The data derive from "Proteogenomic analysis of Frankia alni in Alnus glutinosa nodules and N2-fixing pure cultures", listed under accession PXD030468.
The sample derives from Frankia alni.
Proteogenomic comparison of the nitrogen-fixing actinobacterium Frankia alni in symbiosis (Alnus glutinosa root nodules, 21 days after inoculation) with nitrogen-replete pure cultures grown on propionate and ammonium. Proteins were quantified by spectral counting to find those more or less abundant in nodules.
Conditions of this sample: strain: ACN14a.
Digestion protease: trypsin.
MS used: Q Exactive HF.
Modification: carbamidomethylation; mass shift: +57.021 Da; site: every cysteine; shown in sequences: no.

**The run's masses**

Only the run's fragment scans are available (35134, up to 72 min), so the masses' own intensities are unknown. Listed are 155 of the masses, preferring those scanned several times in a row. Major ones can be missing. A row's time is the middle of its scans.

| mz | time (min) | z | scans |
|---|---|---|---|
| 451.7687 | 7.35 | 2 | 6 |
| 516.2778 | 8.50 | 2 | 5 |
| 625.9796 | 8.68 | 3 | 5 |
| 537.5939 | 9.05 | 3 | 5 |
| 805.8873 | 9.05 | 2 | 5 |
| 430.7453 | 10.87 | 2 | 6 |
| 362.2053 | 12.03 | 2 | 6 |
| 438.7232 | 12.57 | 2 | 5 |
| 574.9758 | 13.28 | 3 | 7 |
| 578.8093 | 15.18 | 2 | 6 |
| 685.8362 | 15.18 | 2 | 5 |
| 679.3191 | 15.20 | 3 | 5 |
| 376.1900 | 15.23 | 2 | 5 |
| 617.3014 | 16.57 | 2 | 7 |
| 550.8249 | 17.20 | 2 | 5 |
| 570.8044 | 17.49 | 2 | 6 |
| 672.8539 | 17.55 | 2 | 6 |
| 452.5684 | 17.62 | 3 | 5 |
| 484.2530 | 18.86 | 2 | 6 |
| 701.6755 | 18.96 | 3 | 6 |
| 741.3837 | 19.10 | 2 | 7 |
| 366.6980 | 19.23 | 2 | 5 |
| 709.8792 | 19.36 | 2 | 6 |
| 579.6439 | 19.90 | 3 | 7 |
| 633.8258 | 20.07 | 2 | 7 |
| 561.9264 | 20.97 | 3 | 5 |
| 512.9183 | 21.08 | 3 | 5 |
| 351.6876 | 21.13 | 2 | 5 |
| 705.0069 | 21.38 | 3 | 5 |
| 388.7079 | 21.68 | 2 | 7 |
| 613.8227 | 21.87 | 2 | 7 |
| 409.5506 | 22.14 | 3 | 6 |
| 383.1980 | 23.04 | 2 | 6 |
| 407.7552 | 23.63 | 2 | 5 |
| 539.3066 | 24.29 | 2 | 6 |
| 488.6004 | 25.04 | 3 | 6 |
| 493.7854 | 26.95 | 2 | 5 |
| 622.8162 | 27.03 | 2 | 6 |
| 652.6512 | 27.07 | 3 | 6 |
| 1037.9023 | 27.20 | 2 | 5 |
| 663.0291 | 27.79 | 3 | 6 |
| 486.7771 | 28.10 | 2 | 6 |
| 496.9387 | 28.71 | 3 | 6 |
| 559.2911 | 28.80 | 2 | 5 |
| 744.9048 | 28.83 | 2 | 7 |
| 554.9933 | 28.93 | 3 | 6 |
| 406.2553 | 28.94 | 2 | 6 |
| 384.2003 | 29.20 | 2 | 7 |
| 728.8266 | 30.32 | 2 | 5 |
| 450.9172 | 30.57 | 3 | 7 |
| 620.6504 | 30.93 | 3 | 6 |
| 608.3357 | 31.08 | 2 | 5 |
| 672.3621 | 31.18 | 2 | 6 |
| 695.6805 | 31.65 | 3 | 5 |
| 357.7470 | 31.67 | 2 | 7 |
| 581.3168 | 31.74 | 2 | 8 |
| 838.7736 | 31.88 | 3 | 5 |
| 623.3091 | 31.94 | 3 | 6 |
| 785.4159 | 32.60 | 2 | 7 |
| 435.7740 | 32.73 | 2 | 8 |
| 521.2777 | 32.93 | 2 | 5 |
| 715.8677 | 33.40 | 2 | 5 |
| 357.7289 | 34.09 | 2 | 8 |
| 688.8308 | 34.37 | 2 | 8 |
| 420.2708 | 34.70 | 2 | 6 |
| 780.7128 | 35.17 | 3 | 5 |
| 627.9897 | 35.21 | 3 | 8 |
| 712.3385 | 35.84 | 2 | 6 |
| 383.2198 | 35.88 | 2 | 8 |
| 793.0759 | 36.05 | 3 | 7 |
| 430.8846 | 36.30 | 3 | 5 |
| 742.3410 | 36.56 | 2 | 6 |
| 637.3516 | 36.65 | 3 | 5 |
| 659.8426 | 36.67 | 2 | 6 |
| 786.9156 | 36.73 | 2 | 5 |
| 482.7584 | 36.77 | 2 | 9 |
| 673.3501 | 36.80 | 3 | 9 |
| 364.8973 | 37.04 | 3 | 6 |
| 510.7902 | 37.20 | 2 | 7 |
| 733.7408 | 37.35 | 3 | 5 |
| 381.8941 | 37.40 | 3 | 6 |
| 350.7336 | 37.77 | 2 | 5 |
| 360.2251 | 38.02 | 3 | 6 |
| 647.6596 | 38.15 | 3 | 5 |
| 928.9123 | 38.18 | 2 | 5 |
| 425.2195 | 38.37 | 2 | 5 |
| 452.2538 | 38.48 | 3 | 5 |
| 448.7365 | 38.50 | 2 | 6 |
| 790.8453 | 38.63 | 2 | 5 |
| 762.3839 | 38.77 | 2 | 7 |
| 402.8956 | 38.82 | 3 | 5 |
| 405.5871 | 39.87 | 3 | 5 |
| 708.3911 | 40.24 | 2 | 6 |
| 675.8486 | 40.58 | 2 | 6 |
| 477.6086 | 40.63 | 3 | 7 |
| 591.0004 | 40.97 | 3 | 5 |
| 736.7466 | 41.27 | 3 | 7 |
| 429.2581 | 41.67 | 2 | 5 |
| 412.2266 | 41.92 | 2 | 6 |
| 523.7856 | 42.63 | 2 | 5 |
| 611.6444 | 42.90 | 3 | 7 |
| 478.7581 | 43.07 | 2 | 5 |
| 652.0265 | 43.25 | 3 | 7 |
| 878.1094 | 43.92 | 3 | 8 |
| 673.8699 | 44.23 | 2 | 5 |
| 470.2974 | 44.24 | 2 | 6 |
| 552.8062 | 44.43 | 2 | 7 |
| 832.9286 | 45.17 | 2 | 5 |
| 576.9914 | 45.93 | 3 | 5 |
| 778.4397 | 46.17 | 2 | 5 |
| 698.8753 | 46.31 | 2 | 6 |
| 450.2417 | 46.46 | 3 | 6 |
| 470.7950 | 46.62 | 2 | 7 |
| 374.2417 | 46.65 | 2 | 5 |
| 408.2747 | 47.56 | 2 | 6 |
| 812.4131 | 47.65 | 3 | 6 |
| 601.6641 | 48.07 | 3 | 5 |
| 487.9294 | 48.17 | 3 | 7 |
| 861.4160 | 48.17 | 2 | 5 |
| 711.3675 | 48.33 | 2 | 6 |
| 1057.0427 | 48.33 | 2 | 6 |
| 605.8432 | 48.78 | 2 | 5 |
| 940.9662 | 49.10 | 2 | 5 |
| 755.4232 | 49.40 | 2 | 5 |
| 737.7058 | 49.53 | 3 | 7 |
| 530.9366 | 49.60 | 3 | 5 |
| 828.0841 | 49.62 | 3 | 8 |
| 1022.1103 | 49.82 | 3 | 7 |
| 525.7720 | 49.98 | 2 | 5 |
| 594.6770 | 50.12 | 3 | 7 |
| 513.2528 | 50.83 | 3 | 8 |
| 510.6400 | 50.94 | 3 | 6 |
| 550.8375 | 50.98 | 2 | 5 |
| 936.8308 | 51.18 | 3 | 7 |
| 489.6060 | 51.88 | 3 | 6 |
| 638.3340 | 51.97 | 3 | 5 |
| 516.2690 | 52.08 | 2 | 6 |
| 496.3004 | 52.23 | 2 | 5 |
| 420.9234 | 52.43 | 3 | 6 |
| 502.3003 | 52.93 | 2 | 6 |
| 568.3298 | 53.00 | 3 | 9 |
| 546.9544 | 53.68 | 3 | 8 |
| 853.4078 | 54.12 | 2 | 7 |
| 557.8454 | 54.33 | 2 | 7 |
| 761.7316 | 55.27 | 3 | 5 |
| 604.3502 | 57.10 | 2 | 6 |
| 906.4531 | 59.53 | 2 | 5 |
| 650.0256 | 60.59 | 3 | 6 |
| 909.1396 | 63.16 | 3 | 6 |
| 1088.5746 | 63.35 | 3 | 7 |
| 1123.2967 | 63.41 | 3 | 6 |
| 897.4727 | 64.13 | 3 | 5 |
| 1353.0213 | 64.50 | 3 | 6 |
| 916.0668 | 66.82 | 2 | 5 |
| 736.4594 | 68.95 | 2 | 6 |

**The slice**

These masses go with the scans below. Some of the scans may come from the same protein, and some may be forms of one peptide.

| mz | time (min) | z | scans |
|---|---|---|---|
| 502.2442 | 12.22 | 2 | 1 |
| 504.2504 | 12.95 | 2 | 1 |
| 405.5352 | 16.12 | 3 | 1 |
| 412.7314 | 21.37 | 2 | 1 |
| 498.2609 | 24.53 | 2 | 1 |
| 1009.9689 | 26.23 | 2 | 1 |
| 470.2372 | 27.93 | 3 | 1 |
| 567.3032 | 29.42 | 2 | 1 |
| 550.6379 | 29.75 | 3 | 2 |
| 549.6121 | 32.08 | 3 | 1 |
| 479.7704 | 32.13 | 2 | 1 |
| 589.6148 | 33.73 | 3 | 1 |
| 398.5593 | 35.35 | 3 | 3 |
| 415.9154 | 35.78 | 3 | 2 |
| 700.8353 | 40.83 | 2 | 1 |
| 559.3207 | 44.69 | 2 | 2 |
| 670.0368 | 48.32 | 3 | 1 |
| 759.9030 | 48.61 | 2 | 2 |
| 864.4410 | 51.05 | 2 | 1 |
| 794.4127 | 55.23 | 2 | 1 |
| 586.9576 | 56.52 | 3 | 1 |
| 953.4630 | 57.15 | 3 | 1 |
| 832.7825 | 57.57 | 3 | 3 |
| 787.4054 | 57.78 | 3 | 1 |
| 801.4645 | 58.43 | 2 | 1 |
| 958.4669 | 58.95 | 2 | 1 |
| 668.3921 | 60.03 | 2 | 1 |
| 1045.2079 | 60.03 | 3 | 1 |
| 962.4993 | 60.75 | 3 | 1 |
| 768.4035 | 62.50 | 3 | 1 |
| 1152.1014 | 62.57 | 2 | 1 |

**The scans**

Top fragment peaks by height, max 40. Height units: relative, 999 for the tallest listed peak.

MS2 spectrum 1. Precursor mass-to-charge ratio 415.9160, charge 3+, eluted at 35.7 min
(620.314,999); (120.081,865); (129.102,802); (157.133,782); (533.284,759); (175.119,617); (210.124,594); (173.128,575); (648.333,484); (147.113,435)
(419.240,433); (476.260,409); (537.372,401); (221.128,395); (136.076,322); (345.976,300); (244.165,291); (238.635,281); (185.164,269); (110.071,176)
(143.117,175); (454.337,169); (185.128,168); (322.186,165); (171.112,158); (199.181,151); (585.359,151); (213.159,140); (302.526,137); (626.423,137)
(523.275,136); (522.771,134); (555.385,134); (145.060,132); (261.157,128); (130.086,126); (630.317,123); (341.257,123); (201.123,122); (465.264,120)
Annotation: 620.314 -> y6; 120.081 -> F immonium; 533.284 -> y5; 175.119 -> y1; 210.124 -> y3(2+); 419.240 -> y3; 476.260 -> y4; 537.372 -> b5-H2O; 238.635 -> y4(2+); 185.164 -> internal LV-CO; 454.337 -> b4; 322.186 -> y2; 213.159 -> internal LV; 626.423 -> b6; 555.385 -> b5; 145.060 -> internal SG; 341.257 -> b3
Putative IDs:
* KLVLTASGGPFR | high
From: 1-deoxy-D-xylulose 5-phosphate reductoisomerase (dxr, Q0RDR0)

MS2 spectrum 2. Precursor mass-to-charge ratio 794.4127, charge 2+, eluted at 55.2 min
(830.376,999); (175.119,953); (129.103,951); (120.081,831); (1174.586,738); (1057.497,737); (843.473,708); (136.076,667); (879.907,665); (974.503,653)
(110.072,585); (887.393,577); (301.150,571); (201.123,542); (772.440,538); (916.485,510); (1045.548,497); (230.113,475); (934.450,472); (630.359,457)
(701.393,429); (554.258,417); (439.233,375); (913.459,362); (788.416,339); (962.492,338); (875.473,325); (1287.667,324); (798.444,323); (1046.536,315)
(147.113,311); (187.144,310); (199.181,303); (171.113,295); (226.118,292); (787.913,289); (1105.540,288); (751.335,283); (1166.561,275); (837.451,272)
Annotation: 175.119 -> y1; 1174.586 -> y12; 843.473 -> y9; 974.503 -> y10; 301.150 -> b4; 772.440 -> y8; 1045.548 -> y11; 230.113 -> b3; 630.359 -> y6; 701.393 -> y7; 1287.667 -> y13
Putative IDs:
* SAAAIEAMAAAGEVVAR | high
From: Methionine aminopeptidase (map, Q0RJD0)

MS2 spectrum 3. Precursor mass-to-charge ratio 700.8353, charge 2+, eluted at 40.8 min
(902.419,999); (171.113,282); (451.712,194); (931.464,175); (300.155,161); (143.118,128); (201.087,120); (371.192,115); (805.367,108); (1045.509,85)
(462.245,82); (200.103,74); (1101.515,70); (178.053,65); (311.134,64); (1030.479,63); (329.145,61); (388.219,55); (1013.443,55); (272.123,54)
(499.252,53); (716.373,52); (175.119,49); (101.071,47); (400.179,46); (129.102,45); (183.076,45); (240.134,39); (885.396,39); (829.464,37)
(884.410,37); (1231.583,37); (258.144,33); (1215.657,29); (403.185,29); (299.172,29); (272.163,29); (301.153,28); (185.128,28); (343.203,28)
Annotation: 902.419 -> y7; 171.113 -> b2; 451.712 -> y7(2+); 300.155 -> b3; 143.118 -> a2; 201.087 -> internal AE; 371.192 -> b4; 805.367 -> y6; 462.245 -> y3; 200.103 -> internal AQ; 1101.515 -> y9; 311.134 -> internal EAQ-H2O; 1030.479 -> y8; 329.145 -> internal EAQ; 1013.443 -> y8-NH3; 272.123 -> internal AEA; 499.252 -> b5; 175.119 -> y1; 101.071 -> Q immonium; 183.076 -> internal AE-H2O; 885.396 -> y7-NH3; 884.410 -> y7-H2O; 403.185 -> y6(2+); 272.163 -> a3
Putative IDs:
* VAEAQPPMDWTR | high
From: 1-deoxy-D-xylulose 5-phosphate reductoisomerase (dxr, Q0RDR0)

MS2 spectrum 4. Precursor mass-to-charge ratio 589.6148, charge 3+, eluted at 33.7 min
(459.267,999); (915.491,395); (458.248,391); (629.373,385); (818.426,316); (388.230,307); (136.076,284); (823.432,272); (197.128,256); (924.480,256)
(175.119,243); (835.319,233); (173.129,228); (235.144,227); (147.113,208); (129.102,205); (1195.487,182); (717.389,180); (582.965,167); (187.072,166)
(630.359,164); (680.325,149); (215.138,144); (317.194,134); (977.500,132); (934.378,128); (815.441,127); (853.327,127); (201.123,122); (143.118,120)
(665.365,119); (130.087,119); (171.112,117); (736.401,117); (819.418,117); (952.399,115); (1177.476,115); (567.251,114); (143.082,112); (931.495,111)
Annotation: 459.267 -> y5; 629.373 -> y7; 388.230 -> y4; 175.119 -> y1; 835.319 -> b8-H2O; 1195.487 -> b12; 215.138 -> a2; 317.194 -> y3; 815.441 -> y9; 853.327 -> b8; 952.399 -> b9; 1177.476 -> b12-H2O
Putative IDs:
* EIDAHDGDVGEGIAAAAR | fairly high
From: Glutamine amidotransferase type-2 domain-containing protein (FRAAL6624, Q0RBD9)

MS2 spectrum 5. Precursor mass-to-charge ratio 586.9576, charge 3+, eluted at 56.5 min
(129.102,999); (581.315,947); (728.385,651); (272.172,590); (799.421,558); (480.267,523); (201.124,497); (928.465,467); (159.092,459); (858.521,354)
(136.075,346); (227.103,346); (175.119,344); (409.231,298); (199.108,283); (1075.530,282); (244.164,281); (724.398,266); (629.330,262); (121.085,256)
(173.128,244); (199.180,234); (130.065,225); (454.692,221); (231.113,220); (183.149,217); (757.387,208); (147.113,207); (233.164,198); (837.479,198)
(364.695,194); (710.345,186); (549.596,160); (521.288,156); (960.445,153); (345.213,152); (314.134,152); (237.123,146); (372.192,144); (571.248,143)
Annotation: 581.315 -> y5; 728.385 -> y6; 272.172 -> y2; 799.421 -> y7; 480.267 -> y4; 928.465 -> y8; 159.092 -> W immonium; 227.103 -> internal PE; 175.119 -> y1; 409.231 -> y3; 199.108 -> internal PE-CO; 1075.530 -> y9; 183.149 -> a2; 364.695 -> y6(2+); 710.345 -> y12(2+); 960.445 -> b8; 314.134 -> internal PES; 571.248 -> internal PESAW
Putative IDs:
* LPESAWFEAFTAHPR | high
From: Probable allantoicase (alc, Q0RQQ6)

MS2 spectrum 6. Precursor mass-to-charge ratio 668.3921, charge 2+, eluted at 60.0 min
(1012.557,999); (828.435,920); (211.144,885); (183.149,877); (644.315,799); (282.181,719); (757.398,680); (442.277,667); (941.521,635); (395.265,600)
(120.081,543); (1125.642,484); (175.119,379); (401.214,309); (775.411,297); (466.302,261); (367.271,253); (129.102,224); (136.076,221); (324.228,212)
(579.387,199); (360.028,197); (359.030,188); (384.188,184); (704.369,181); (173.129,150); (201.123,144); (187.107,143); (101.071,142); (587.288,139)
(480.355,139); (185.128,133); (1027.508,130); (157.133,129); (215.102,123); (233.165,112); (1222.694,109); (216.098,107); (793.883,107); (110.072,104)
Annotation: 1012.557 -> y9; 828.435 -> y7; 211.144 -> b2; 183.149 -> a2; 644.315 -> y5; 282.181 -> internal PIA; 757.398 -> y6; 941.521 -> y8; 395.265 -> b4; 1125.642 -> y10; 175.119 -> y1; 401.214 -> y3; 466.302 -> internal PIALA; 367.271 -> a4; 324.228 -> b3; 579.387 -> b6; 384.188 -> y3-NH3; 587.288 -> y4; 185.128 -> internal IA; 157.133 -> internal IA-CO; 1222.694 -> y11
Putative IDs:
* LPIALALGWPER | high
From: 1-deoxy-D-xylulose 5-phosphate reductoisomerase (dxr, Q0RDR0)

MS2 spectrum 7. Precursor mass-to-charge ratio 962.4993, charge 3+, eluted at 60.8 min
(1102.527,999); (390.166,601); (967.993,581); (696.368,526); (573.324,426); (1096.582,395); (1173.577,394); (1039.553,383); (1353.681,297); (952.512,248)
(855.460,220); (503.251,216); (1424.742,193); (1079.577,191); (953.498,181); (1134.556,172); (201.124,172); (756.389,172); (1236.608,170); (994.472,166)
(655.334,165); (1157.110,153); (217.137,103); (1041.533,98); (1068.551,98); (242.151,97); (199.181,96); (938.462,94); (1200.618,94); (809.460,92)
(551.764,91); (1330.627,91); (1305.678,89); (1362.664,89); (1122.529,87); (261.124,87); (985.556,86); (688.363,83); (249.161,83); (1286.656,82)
Annotation: none made
Putative IDs: no reliable match

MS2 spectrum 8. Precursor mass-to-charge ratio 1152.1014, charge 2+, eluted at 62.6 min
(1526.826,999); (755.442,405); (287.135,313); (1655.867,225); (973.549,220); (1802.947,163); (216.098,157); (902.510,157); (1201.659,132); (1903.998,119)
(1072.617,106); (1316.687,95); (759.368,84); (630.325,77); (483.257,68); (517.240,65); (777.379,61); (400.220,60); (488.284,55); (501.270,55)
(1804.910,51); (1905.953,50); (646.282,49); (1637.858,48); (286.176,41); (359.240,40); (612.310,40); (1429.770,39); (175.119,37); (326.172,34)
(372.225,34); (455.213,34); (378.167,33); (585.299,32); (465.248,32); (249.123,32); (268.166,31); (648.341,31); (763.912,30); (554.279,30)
Annotation: 1526.826 -> y14; 755.442 -> y7; 287.135 -> b3; 1655.867 -> y15; 973.549 -> y9; 1802.947 -> y16; 216.098 -> b2; 902.510 -> y8; 1201.659 -> y11; 1903.998 -> y17; 1072.617 -> y10; 1316.687 -> y12; 759.368 -> b7-H2O; 630.325 -> b6-H2O; 483.257 -> b5-H2O; 777.379 -> b7; 400.220 -> b4; 488.284 -> y4; 501.270 -> b5; 1637.858 -> y15-H2O; 286.176 -> internal ALT; 359.240 -> y3; 1429.770 -> y13; 175.119 -> y1; 326.172 -> internal PLD; 372.225 -> a4; 455.213 -> internal EPLD; 378.167 -> internal TFE; 249.123 -> internal TF; 268.166 -> internal PAV; 648.341 -> b6; 763.912 -> y14(2+); 554.279 -> internal PLDEV
Putative IDs:
* SQALTFEPLDEVAFPAVELAR | high
From: 1-deoxy-D-xylulose 5-phosphate reductoisomerase (dxr, Q0RDR0)

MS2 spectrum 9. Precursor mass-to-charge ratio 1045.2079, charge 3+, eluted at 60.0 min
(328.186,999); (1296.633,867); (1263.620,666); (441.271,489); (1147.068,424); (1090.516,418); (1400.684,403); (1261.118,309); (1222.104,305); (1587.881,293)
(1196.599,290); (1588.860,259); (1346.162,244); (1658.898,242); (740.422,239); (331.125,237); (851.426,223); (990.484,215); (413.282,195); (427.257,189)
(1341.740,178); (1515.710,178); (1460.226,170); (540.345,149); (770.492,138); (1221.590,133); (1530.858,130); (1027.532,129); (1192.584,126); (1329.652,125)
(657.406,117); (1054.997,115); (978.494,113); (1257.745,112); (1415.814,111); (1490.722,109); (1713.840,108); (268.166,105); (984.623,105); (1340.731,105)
Annotation: 328.186 -> b3; 1296.633 -> y23(2+); 1263.620 -> y11; 441.271 -> b4; 1147.068 -> y20(2+); 1090.516 -> y19(2+); 1400.684 -> y12; 1261.118 -> y22(2+); 1196.599 -> y21(2+); 1346.162 -> y24(2+); 740.422 -> b7; 851.426 -> y7; 990.484 -> y17(2+); 427.257 -> internal VDLV; 1515.710 -> y13; 1460.226 -> y26(2+); 540.345 -> b5; 1054.997 -> y18(2+); 1713.840 -> y15
Putative IDs:
* IVDLVAEVIAEHEVVDHPSLDEVFATER as its M+2 isotope | high
From: 1-deoxy-D-xylulose 5-phosphate reductoisomerase (dxr, Q0RDR0)

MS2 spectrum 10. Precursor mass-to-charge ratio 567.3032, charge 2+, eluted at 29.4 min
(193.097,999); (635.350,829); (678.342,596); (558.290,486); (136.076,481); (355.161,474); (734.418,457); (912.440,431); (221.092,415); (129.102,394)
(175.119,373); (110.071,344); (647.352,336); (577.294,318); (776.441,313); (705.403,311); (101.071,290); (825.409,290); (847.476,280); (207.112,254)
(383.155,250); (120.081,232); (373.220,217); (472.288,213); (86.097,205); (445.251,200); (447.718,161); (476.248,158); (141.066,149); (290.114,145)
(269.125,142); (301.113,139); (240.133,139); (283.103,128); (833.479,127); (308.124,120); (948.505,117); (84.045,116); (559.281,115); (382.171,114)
Annotation: 635.350 -> y5; 558.290 -> precursor-H2O(2+); 136.076 -> Y immonium; 734.418 -> y6; 175.119 -> y1; 101.071 -> a1; 383.155 -> b4-NH3; 373.220 -> y3; 472.288 -> y4; 301.113 -> b3; 283.103 -> b3-H2O; 833.479 -> y7; 948.505 -> y8; 84.045 -> Q-NH3 immonium; 382.171 -> b4-H2O
Putative IDs:
* QGDVVYVTPR | high
From: FMNH2-utilizing oxygenase (FRAAL4885, Q0RG63)
Looks chimeric with: GYSFTTTAER, charge 2, m/z 566.77; its peaks: 221.092 -> b2; 308.124 -> b3; 476.248 -> y4; 577.294 -> y5; 678.342 -> y6; 825.409 -> y7; 912.440 -> y8

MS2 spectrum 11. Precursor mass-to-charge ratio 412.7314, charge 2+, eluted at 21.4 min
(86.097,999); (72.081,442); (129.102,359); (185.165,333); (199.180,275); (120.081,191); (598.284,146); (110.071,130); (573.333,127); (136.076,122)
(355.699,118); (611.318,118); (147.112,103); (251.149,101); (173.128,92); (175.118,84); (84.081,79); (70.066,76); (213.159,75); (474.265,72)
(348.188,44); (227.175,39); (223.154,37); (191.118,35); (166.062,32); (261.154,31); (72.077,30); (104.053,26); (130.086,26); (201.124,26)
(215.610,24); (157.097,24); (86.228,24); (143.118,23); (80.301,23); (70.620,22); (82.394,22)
Annotation: none made
Putative IDs: no reliable match

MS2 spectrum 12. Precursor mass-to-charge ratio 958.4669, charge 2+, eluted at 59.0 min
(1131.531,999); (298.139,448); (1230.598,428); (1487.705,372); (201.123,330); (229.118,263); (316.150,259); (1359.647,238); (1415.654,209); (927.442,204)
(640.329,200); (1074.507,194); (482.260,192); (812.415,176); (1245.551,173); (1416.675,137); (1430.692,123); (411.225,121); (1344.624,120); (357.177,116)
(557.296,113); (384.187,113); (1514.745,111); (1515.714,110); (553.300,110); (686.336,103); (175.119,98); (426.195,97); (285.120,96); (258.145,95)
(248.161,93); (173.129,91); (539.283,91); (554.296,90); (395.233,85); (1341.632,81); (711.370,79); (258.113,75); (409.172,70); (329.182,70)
Annotation: 1131.531 -> y9; 1415.654 -> y12; 1245.551 -> y10; 1344.624 -> y11; 384.187 -> b5-H2O; 1514.745 -> y13; 175.119 -> y1; 285.120 -> b4-H2O; 258.145 -> internal GTV; 554.296 -> b7-H2O
Putative IDs:
* SGGTVVAVNDEFFAFAER | fairly high
From: Probable allantoicase (alc, Q0RQQ6)

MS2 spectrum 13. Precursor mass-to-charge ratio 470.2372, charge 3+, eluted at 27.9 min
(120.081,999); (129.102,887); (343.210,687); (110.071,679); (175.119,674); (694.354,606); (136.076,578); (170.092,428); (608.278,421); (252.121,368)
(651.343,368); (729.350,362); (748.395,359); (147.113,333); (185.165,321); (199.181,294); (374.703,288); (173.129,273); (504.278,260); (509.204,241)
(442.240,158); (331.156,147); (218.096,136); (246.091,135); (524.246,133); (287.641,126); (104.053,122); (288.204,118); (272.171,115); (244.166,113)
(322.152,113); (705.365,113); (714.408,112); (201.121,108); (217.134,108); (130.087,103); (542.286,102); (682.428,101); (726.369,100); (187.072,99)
Annotation: 120.081 -> F immonium; 110.071 -> H immonium; 175.119 -> y1; 252.121 -> b4(2+); 651.343 -> y5; 748.395 -> y6; 374.703 -> y6(2+); 504.278 -> y4; 331.156 -> b6(2+); 287.641 -> b5(2+); 288.204 -> y2; 322.152 -> b6-H2O(2+)
Putative IDs:
* HLDHASPFSEIR | high
From: Glutamine amidotransferase type-2 domain-containing protein (FRAAL6624, Q0RBD9)

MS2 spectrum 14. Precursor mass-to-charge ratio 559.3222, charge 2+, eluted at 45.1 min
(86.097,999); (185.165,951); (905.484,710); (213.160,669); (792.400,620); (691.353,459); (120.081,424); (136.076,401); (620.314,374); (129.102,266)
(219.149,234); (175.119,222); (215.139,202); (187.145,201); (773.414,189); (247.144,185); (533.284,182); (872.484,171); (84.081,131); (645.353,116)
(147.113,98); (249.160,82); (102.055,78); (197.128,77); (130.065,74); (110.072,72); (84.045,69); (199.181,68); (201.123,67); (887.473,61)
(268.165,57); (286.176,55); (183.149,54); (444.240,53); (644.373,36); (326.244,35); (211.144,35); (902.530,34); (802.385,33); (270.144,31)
Relative to scan 1, the neutral mass is about 128.10 Da lighter. Recurring here: scan 1's y1, y5 and y6. Moved by the same mass: scan 1's b3 to 213.160 (b2 here), b4 to 326.244 (b3 here).
Annotation: 86.097 -> L/I immonium; 185.165 -> a2; 905.484 -> y9; 213.160 -> b2; 792.400 -> y8; 691.353 -> y7; 120.081 -> F immonium; 620.314 -> y6; 175.119 -> y1; 215.139 -> internal LT; 187.145 -> internal LT-CO; 533.284 -> y5; 197.128 -> internal LT-H2O; 887.473 -> y9-H2O; 268.165 -> internal LTA-H2O; 286.176 -> internal LTA; 444.240 -> y9-H2O(2+); 326.244 -> b3
Putative IDs:
* LVLTASGGPFR | high
From: 1-deoxy-D-xylulose 5-phosphate reductoisomerase (dxr, Q0RDR0)

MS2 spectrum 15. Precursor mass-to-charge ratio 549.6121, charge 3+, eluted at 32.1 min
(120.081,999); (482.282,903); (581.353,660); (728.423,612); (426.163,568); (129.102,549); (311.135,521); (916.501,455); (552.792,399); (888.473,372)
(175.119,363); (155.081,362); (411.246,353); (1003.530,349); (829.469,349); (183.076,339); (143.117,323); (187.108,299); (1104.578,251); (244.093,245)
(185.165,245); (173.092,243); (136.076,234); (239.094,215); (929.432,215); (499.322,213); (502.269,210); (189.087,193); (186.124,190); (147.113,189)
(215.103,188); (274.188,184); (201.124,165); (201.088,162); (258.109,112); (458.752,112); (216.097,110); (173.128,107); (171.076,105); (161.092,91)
Annotation: 120.081 -> F immonium; 482.282 -> y4; 581.353 -> y5; 728.423 -> y6; 426.163 -> b4-H2O; 311.135 -> b3-H2O; 916.501 -> y8; 552.792 -> y10(2+); 175.119 -> y1; 411.246 -> y3; 1003.530 -> y9; 829.469 -> y7; 183.076 -> b2-H2O; 187.108 -> internal DV-CO; 1104.578 -> y10; 244.093 -> internal QD; 173.092 -> a2; 502.269 -> y9(2+); 189.087 -> internal TS; 215.103 -> internal DV; 274.188 -> y2; 201.124 -> internal VT; 201.088 -> b2; 458.752 -> y8(2+); 216.097 -> internal QD-CO; 173.128 -> internal VT-CO; 171.076 -> internal TS-H2O; 161.092 -> internal TS-CO
Putative IDs:
* EAQDVTSSTFVAHVR | high
From: Glutamine amidotransferase type-2 domain-containing protein (FRAAL6624, Q0RBD9)

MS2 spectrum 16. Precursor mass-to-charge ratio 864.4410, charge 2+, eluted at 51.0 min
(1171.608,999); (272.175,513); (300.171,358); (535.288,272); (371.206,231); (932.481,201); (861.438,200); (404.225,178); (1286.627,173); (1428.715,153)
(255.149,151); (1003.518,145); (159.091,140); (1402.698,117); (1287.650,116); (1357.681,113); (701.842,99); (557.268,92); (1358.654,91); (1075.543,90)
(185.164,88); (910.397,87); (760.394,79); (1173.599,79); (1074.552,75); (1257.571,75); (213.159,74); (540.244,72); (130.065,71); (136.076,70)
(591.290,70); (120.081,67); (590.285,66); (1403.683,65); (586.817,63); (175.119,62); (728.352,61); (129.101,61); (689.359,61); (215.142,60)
Annotation: 1171.608 -> y13; 272.175 -> a2; 300.171 -> b2; 371.206 -> b3; 932.481 -> y10; 861.438 -> y9; 404.225 -> y4; 1286.627 -> y14; 1428.715 -> y16; 1003.518 -> y11; 159.091 -> W immonium; 1357.681 -> y15; 557.268 -> b5; 760.394 -> y8; 1074.552 -> y12; 590.285 -> y6; 175.119 -> y1; 689.359 -> y7
Putative IDs:
* WLAADPAAATAVADASAR | high
From: Probable cytosol aminopeptidase (pepA, Q0RCV5)

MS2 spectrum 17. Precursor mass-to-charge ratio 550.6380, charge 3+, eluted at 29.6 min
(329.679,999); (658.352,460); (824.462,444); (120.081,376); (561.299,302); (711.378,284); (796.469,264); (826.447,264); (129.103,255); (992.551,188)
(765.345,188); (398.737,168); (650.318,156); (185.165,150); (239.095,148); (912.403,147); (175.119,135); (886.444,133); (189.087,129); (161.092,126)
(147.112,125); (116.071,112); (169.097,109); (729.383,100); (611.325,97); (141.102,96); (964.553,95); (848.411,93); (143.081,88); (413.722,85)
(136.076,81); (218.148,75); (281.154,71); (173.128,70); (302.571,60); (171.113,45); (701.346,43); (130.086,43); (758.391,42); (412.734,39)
Annotation: 329.679 -> y6(2+); 658.352 -> y6; 824.462 -> b8; 561.299 -> y5; 711.378 -> b7; 796.469 -> a8; 826.447 -> y8; 992.551 -> b10; 175.119 -> y1; 189.087 -> internal TS; 161.092 -> internal TS-CO; 169.097 -> internal PA; 729.383 -> y7; 141.102 -> internal PA-CO; 964.553 -> a10; 413.722 -> y8(2+); 281.154 -> y5(2+); 171.113 -> b2; 412.734 -> b8(2+)
Putative IDs:
* IGERPTGIPAPPTTSR | fairly high
From: Probable allantoicase (alc, Q0RQQ6)

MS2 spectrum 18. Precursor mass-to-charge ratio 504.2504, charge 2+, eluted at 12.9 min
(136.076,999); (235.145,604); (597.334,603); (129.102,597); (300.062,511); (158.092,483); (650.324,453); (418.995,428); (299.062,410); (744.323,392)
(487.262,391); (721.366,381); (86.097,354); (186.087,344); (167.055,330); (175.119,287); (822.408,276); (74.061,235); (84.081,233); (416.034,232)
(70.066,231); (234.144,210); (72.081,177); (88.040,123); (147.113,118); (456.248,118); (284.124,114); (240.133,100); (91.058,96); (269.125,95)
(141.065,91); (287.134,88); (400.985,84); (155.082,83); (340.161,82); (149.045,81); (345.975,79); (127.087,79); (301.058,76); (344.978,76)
Annotation: 136.076 -> Y immonium; 158.092 -> a2; 650.324 -> y6; 487.262 -> y5; 721.366 -> y7; 186.087 -> b2; 175.119 -> y1; 822.408 -> y8; 74.061 -> T immonium; 70.066 -> P immonium; 269.125 -> b3-H2O; 287.134 -> b3; 340.161 -> b4-H2O
Putative IDs:
* NATAYGASPR | fairly high
From: Epimerase/dehydratase (FRAAL6256, Q0RCE6)

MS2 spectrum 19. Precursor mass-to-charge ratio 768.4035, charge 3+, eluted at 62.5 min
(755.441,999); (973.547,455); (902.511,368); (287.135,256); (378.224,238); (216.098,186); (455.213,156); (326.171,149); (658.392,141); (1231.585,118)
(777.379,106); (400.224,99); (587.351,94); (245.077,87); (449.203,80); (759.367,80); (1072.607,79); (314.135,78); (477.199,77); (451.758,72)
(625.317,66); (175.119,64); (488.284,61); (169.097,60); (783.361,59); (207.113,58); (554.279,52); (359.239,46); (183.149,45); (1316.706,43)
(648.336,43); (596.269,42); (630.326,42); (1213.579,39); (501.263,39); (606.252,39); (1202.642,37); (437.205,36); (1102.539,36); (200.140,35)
Same neutral mass as scan 8, at another charge and at about the same time. Shared peaks include that scan's b7, y1, y3, y4, y7, y8, y9 and y10.
Annotation: 755.441 -> y7; 973.547 -> y9; 902.511 -> y8; 287.135 -> b3; 378.224 -> y7(2+); 216.098 -> b2; 455.213 -> internal EPLD; 326.171 -> internal PLD; 658.392 -> y6; 1231.585 -> b11; 777.379 -> b7; 587.351 -> y5; 245.077 -> internal DE; 759.367 -> b7-H2O; 1072.607 -> y10; 451.758 -> y8(2+); 625.317 -> internal PLDEVA; 175.119 -> y1; 488.284 -> y4; 169.097 -> internal PA; 554.279 -> internal PLDEV; 359.239 -> y3; 648.336 -> b6; 630.326 -> b6-H2O; 1213.579 -> b11-H2O; 501.263 -> b5; 1102.539 -> b10
Putative IDs:
* SQALTFEPLDEVAFPAVELAR | high
From: 1-deoxy-D-xylulose 5-phosphate reductoisomerase (dxr, Q0RDR0)

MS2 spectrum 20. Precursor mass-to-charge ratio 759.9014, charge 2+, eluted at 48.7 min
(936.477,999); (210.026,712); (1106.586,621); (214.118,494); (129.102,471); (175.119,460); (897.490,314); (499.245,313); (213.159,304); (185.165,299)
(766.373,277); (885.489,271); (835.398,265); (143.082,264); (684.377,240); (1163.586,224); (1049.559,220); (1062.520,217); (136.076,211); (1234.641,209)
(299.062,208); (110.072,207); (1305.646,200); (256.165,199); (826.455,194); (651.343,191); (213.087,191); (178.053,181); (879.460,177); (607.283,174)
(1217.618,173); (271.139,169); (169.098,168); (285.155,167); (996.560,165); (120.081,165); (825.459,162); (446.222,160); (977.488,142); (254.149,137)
Annotation: 936.477 -> y8; 1106.586 -> y10; 214.118 -> b3; 175.119 -> y1; 766.373 -> y6; 143.082 -> b2; 1049.559 -> y9; 136.076 -> Y immonium; 1234.641 -> y11; 651.343 -> y5; 879.460 -> y7; 1217.618 -> y11-NH3; 271.139 -> internal AAQ; 285.155 -> b4
Putative IDs:
* AAAAQGIGIDELYAR | high
From: Short-chain dehydrogenase/reductase SDR (FRAAL1958, Q0RPC5)
Looks chimeric with: LDMYVAAAGINPQR, charge 2, m/z 759.89; its peaks: 684.377 -> y6; 826.455 -> y8; 835.398 -> b8; 897.490 -> y9; 996.560 -> y10

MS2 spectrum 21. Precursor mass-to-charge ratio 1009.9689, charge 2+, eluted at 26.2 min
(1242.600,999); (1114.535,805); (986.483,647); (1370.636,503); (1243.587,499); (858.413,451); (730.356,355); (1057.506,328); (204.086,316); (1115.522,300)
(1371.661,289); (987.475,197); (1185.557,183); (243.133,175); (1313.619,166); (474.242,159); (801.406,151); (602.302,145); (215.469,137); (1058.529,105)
Annotation: 1242.600 -> y18; 1114.535 -> y16; 986.483 -> y14; 1370.636 -> y20; 858.413 -> y12; 730.356 -> y10; 1057.506 -> y15; 1185.557 -> y17; 243.133 -> b2; 1313.619 -> y19; 474.242 -> y6; 801.406 -> y11; 602.302 -> y8
Putative IDs:
* IEYDGAGAGAGAGAGAGAGAGGGGAR | high
From: Probable cytosol aminopeptidase (pepA, Q0RCV5)

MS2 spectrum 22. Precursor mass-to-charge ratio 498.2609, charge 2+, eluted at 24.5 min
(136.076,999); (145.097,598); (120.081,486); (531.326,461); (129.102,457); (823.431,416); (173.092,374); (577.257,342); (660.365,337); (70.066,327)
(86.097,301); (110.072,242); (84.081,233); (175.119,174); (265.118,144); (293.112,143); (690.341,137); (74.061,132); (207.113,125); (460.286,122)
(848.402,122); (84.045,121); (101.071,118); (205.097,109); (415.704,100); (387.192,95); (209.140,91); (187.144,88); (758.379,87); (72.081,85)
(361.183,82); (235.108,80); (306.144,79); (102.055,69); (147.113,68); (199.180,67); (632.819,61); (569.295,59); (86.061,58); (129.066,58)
Annotation: 136.076 -> Y immonium; 145.097 -> a2; 531.326 -> y5; 823.431 -> y7; 173.092 -> b2; 660.365 -> y6; 86.097 -> L/I immonium; 175.119 -> y1; 265.118 -> internal YE-CO; 293.112 -> internal YE; 74.061 -> a1; 207.113 -> internal AY-CO; 460.286 -> y4; 84.045 -> E-H2O immonium; 235.108 -> internal AY; 102.055 -> E immonium
Putative IDs:
* TAYEAATLR | high
From: FMNH2-utilizing oxygenase (FRAAL4885, Q0RG63)

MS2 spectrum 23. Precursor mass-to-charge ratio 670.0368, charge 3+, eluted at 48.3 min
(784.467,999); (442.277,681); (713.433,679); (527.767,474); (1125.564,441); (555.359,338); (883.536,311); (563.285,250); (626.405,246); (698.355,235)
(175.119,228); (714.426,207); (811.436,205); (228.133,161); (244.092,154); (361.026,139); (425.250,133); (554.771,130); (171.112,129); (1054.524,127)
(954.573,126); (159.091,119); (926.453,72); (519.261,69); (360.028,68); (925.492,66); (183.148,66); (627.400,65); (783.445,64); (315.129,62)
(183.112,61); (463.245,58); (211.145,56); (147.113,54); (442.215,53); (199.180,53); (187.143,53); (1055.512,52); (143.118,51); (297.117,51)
Annotation: 784.467 -> y8; 442.277 -> y4; 713.433 -> y7; 527.767 -> b9(2+); 1125.564 -> b10; 555.359 -> y5; 883.536 -> y9; 563.285 -> b10(2+); 626.405 -> y6; 698.355 -> b6; 175.119 -> y1; 811.436 -> b7; 228.133 -> internal LN; 244.092 -> internal NE; 425.250 -> y4-NH3; 554.771 -> b10-NH3(2+); 171.112 -> internal AV; 1054.524 -> b9; 954.573 -> y10; 925.492 -> b8; 183.148 -> internal IP-CO; 783.445 -> a7; 315.129 -> internal NEA; 463.245 -> b8(2+); 211.145 -> internal IP; 143.118 -> internal AV-CO; 297.117 -> internal NEA-H2O
Putative IDs:
* LRDNAQLNEAVASAIPLGR | high
From: Dehydrogenase/oxidoreductase (FRAAL0541, Q0RT85)

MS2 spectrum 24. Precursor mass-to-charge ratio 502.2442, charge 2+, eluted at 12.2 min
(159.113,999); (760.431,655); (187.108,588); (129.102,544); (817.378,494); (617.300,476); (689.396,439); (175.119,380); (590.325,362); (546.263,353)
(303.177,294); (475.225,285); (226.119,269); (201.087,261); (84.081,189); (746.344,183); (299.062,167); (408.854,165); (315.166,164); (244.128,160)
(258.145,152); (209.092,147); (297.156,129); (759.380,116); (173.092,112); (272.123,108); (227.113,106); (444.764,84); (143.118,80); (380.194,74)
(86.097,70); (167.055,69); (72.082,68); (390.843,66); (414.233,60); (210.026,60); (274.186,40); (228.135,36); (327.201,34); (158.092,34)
Annotation: 159.113 -> a2; 187.108 -> b2; 817.378 -> y9; 617.300 -> y7; 175.119 -> y1; 546.263 -> y6; 303.177 -> y3; 475.225 -> y5; 201.087 -> internal AE; 746.344 -> y8; 258.145 -> b3; 173.092 -> internal AE-CO; 272.123 -> internal AEA; 72.082 -> V immonium; 158.092 -> y1-NH3
Putative IDs:
* SVAEAAGDAGR | high
From: Short-chain dehydrogenase/reductase SDR (FRAAL1958, Q0RPC5)

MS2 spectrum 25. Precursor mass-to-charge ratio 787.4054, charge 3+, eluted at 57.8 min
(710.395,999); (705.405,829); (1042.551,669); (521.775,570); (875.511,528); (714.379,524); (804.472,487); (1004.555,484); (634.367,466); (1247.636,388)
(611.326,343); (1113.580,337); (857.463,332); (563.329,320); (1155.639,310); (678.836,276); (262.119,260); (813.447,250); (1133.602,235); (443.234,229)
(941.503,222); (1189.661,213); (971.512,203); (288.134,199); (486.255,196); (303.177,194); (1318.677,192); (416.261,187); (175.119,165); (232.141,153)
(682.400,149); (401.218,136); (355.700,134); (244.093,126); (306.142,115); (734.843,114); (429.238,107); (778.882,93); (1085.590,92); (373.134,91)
Annotation: 710.395 -> b8; 705.405 -> y7; 1042.551 -> b11; 521.775 -> b11(2+); 875.511 -> y9; 804.472 -> y8; 1004.555 -> y10; 634.367 -> y6; 1247.636 -> y12; 611.326 -> b7; 1113.580 -> b12; 857.463 -> b9; 563.329 -> y5; 678.836 -> b14(2+); 262.119 -> internal FN; 1133.602 -> y11; 443.234 -> b5; 971.512 -> b10; 486.255 -> b10(2+); 303.177 -> y3; 1318.677 -> y13; 416.261 -> y4; 175.119 -> y1; 232.141 -> y2; 682.400 -> a8; 355.700 -> b8(2+); 244.093 -> internal NE; 734.843 -> b15-NH3(2+); 429.238 -> b9(2+); 778.882 -> b16(2+); 1085.590 -> a12; 373.134 -> internal NEE
Putative IDs:
* RGGTAPAVFNAANEEAVAAFLAGR | high
From: 1-deoxy-D-xylulose 5-phosphate reductoisomerase (dxr, Q0RDR0)

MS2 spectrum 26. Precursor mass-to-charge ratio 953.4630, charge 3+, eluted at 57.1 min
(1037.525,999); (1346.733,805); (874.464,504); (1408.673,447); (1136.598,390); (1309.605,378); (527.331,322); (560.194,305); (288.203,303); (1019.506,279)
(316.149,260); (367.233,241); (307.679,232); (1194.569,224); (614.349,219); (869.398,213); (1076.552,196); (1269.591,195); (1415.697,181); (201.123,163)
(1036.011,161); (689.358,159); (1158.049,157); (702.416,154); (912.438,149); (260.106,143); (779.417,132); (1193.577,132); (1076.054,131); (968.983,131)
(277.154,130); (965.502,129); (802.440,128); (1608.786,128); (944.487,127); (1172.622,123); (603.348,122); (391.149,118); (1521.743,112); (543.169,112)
Annotation: 316.149 -> b3; 307.679 -> y4(2+); 614.349 -> y4; 201.123 -> b2; 1036.011 -> y17(2+); 1158.049 -> y19(2+)
Putative IDs:
* SLDLLDEPAVVVESERMDEDPRWR as its M+2 isotope | low
From: Glutamine amidotransferase type-2 domain-containing protein (FRAAL6624, Q0RBD9), if the peptide is right

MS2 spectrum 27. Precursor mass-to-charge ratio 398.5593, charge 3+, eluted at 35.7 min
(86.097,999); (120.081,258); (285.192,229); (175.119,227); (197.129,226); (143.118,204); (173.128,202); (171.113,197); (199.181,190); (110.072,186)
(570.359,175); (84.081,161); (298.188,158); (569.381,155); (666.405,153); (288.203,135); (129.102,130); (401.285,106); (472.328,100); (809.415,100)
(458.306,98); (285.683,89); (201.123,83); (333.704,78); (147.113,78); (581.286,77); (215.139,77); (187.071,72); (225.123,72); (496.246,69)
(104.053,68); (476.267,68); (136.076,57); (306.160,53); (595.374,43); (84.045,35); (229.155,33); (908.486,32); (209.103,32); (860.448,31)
Annotation: 86.097 -> L/I immonium; 175.119 -> y1; 143.118 -> internal AV-CO; 171.113 -> internal AV; 110.072 -> H immonium; 298.188 -> y5(2+); 666.405 -> y6; 288.203 -> y2; 458.306 -> y4; 333.704 -> y6(2+); 581.286 -> b6-H2O; 215.139 -> a2; 187.071 -> internal DA; 225.123 -> b2-H2O; 476.267 -> y9(2+); 595.374 -> y5; 84.045 -> E-H2O immonium; 209.103 -> internal AH
Putative IDs:
* ELDAVAHAVIR | high
From: Methionine aminopeptidase (map, Q0RJD0)

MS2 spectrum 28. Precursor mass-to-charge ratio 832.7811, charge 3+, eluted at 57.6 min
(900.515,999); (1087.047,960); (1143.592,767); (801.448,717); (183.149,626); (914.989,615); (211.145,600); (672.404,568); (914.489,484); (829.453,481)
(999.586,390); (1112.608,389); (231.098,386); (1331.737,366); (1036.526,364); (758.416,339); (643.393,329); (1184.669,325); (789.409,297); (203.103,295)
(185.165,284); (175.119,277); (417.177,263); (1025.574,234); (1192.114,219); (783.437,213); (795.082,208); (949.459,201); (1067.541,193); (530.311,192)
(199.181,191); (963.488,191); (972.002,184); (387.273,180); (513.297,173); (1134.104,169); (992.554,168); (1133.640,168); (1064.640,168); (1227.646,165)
Annotation: 1087.047 -> y20(2+); 1143.592 -> y21(2+); 183.149 -> a2; 914.989 -> y17(2+)+i; 211.145 -> b2; 914.489 -> y17(2+); 829.453 -> y8; 1112.608 -> y11; 231.098 -> internal TE; 1036.526 -> y19(2+); 758.416 -> y7; 643.393 -> y6; 203.103 -> internal TE-CO; 175.119 -> y1; 1025.574 -> y10; 1192.114 -> y22(2+); 795.082 -> y22(3+); 530.311 -> y5; 963.488 -> y18-NH3(2+); 972.002 -> y18(2+)
Putative IDs:
* LPLTEDYRPAIDSPVADLANIGR | high
From: Probable cytosol aminopeptidase (pepA, Q0RCV5)

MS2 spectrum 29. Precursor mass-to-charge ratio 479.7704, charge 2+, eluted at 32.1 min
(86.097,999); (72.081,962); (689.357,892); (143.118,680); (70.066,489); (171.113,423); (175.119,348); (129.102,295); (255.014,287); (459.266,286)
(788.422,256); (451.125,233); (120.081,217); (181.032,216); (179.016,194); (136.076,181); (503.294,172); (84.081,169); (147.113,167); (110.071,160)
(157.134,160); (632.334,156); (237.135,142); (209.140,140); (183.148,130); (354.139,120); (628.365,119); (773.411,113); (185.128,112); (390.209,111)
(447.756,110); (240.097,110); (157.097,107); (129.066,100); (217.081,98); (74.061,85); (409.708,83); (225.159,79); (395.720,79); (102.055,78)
Annotation: 86.097 -> L/I immonium; 72.081 -> V immonium; 689.357 -> y6; 143.118 -> a2; 171.113 -> b2; 175.119 -> y1; 129.102 -> internal VG-CO; 788.422 -> y7; 503.294 -> y4; 632.334 -> y5; 390.209 -> y3; 157.097 -> internal VG; 102.055 -> E immonium
Putative IDs:
* GLVGELQSR | high
From: FMNH2-utilizing oxygenase (FRAAL4885, Q0RG63)

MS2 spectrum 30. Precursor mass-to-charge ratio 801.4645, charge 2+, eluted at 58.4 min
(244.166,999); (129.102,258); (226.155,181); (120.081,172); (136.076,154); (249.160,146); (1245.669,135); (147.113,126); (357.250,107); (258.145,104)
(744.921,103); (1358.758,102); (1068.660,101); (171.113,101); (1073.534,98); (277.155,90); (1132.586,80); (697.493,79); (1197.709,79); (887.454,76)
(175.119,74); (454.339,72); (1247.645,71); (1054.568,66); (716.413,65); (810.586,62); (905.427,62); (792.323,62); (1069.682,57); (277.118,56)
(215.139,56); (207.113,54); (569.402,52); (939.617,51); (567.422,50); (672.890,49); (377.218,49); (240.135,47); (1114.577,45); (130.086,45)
Annotation: none made
Putative IDs: no reliable match

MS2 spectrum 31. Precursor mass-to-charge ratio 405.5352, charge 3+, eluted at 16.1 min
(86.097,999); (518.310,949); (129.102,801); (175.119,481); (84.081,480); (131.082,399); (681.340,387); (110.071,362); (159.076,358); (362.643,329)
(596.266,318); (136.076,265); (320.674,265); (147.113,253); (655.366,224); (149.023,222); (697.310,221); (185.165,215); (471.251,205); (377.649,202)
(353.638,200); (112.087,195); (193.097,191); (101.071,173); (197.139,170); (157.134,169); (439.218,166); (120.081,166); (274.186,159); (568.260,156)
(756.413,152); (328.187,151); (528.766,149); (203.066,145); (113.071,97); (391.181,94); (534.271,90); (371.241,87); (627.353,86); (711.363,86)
Annotation: 518.310 -> y4; 175.119 -> y1; 131.082 -> a2; 110.071 -> H immonium; 159.076 -> b2; 655.366 -> y5; 471.251 -> y8(2+); 112.087 -> R-NH3 immonium; 120.081 -> F immonium; 274.186 -> y2; 756.413 -> y6; 328.187 -> y5(2+); 528.766 -> y9(2+)
Putative IDs:
* ASDANTHPFVR | high
From: Glutamine amidotransferase type-2 domain-containing protein (FRAAL6624, Q0RBD9)

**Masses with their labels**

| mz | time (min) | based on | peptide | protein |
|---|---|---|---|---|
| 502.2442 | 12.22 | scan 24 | SVAEAAGDAGR | Short-chain dehydrogenase/reductase SDR (Q0RPC5) |
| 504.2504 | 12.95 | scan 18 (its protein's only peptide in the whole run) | NATAYGASPR | Epimerase/dehydratase (Q0RCE6) (rests on one peptide) |
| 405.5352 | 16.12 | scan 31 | ASDANTHPFVR | Glutamine amidotransferase type-2 domain-containing protein (Q0RBD9) |
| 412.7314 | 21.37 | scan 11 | no label | - |
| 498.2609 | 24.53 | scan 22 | TAYEAATLR | FMNH2-utilizing oxygenase (Q0RG63) |
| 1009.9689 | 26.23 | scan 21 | IEYDGAGAGAGAGAGAGAGAGGGGAR | pepA |
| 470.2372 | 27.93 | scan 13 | HLDHASPFSEIR | Glutamine amidotransferase type-2 domain-containing protein (Q0RBD9) |
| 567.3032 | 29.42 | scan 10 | QGDVVYVTPR | FMNH2-utilizing oxygenase (Q0RG63) |
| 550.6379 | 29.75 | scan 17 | IGERPTGIPAPPTTSR | alc |
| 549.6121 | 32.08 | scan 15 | EAQDVTSSTFVAHVR | Glutamine amidotransferase type-2 domain-containing protein (Q0RBD9) |
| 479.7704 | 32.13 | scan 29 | GLVGELQSR | FMNH2-utilizing oxygenase (Q0RG63) |
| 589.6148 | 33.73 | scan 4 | EIDAHDGDVGEGIAAAAR | Glutamine amidotransferase type-2 domain-containing protein (Q0RBD9) |
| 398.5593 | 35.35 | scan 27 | ELDAVAHAVIR | map |
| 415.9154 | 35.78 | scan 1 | KLVLTASGGPFR | dxr |
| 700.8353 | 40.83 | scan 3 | VAEAQPPMDWTR | dxr |
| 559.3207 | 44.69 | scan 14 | LVLTASGGPFR | dxr |
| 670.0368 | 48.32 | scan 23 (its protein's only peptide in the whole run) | LRDNAQLNEAVASAIPLGR | Dehydrogenase/oxidoreductase (Q0RT85) (rests on one peptide) |
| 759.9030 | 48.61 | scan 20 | AAAAQGIGIDELYAR | Short-chain dehydrogenase/reductase SDR (Q0RPC5) |
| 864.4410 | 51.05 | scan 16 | WLAADPAAATAVADASAR | pepA |
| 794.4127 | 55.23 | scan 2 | SAAAIEAMAAAGEVVAR | map |
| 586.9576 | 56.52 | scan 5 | LPESAWFEAFTAHPR | alc |
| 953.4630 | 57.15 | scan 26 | SLDLLDEPAVVVESERMDEDPRWR as its M+2 isotope (uncertain) | Glutamine amidotransferase type-2 domain-containing protein (Q0RBD9), if the peptide is right |
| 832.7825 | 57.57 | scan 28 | LPLTEDYRPAIDSPVADLANIGR | pepA |
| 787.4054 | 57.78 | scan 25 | RGGTAPAVFNAANEEAVAAFLAGR | dxr |
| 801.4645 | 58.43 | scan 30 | no label | - |
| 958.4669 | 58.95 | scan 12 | SGGTVVAVNDEFFAFAER | alc |
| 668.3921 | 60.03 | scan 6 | LPIALALGWPER | dxr |
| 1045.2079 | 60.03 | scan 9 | IVDLVAEVIAEHEVVDHPSLDEVFATER as its M+2 isotope | dxr |
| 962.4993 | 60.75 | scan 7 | no label | - |
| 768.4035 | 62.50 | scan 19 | SQALTFEPLDEVAFPAVELAR | dxr |
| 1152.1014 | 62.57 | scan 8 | SQALTFEPLDEVAFPAVELAR | dxr |

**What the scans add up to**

- Scans 1, 3, 6, 8, 9, 14, 19 and 25: 7 peptides of 1-deoxy-D-xylulose 5-phosphate reductoisomerase (dxr, Q0RDR0). These scans cover residues 141-152, 239-283, 288-311 and 317-344 of its 363 residues.
- Scans 2 and 27: 2 peptides of Methionine aminopeptidase (map, Q0RJD0). These scans cover residues 5-21 and 38-48 of its 265 residues.
- Scans 4, 13, 15 and 31: 4 peptides of Glutamine amidotransferase type-2 domain-containing protein (FRAAL6624, Q0RBD9). These scans cover residues 67-81, 88-98, 142-159 and 205-216 of its 296 residues. Scan 26 may belong here too.
- Scans 5, 12 and 17: 3 peptides of Probable allantoicase (alc, Q0RQQ6). These scans cover residues 31-48 and 407-437 of its 529 residues.
- Scans 10, 22 and 29: 3 peptides of FMNH2-utilizing oxygenase (FRAAL4885, Q0RG63). These scans cover residues 262-271, 375-383 and 388-396 of its 420 residues.
- Scans 16, 21 and 28: 3 peptides of Probable cytosol aminopeptidase (pepA, Q0RCV5). These scans cover residues 338-363, 521-543 and 600-617 of its 619 residues.
- Scans 20 and 24: 2 peptides of Short-chain dehydrogenase/reductase SDR (FRAAL1958, Q0RPC5). These scans cover residues 37-47 and 194-208 of its 256 residues.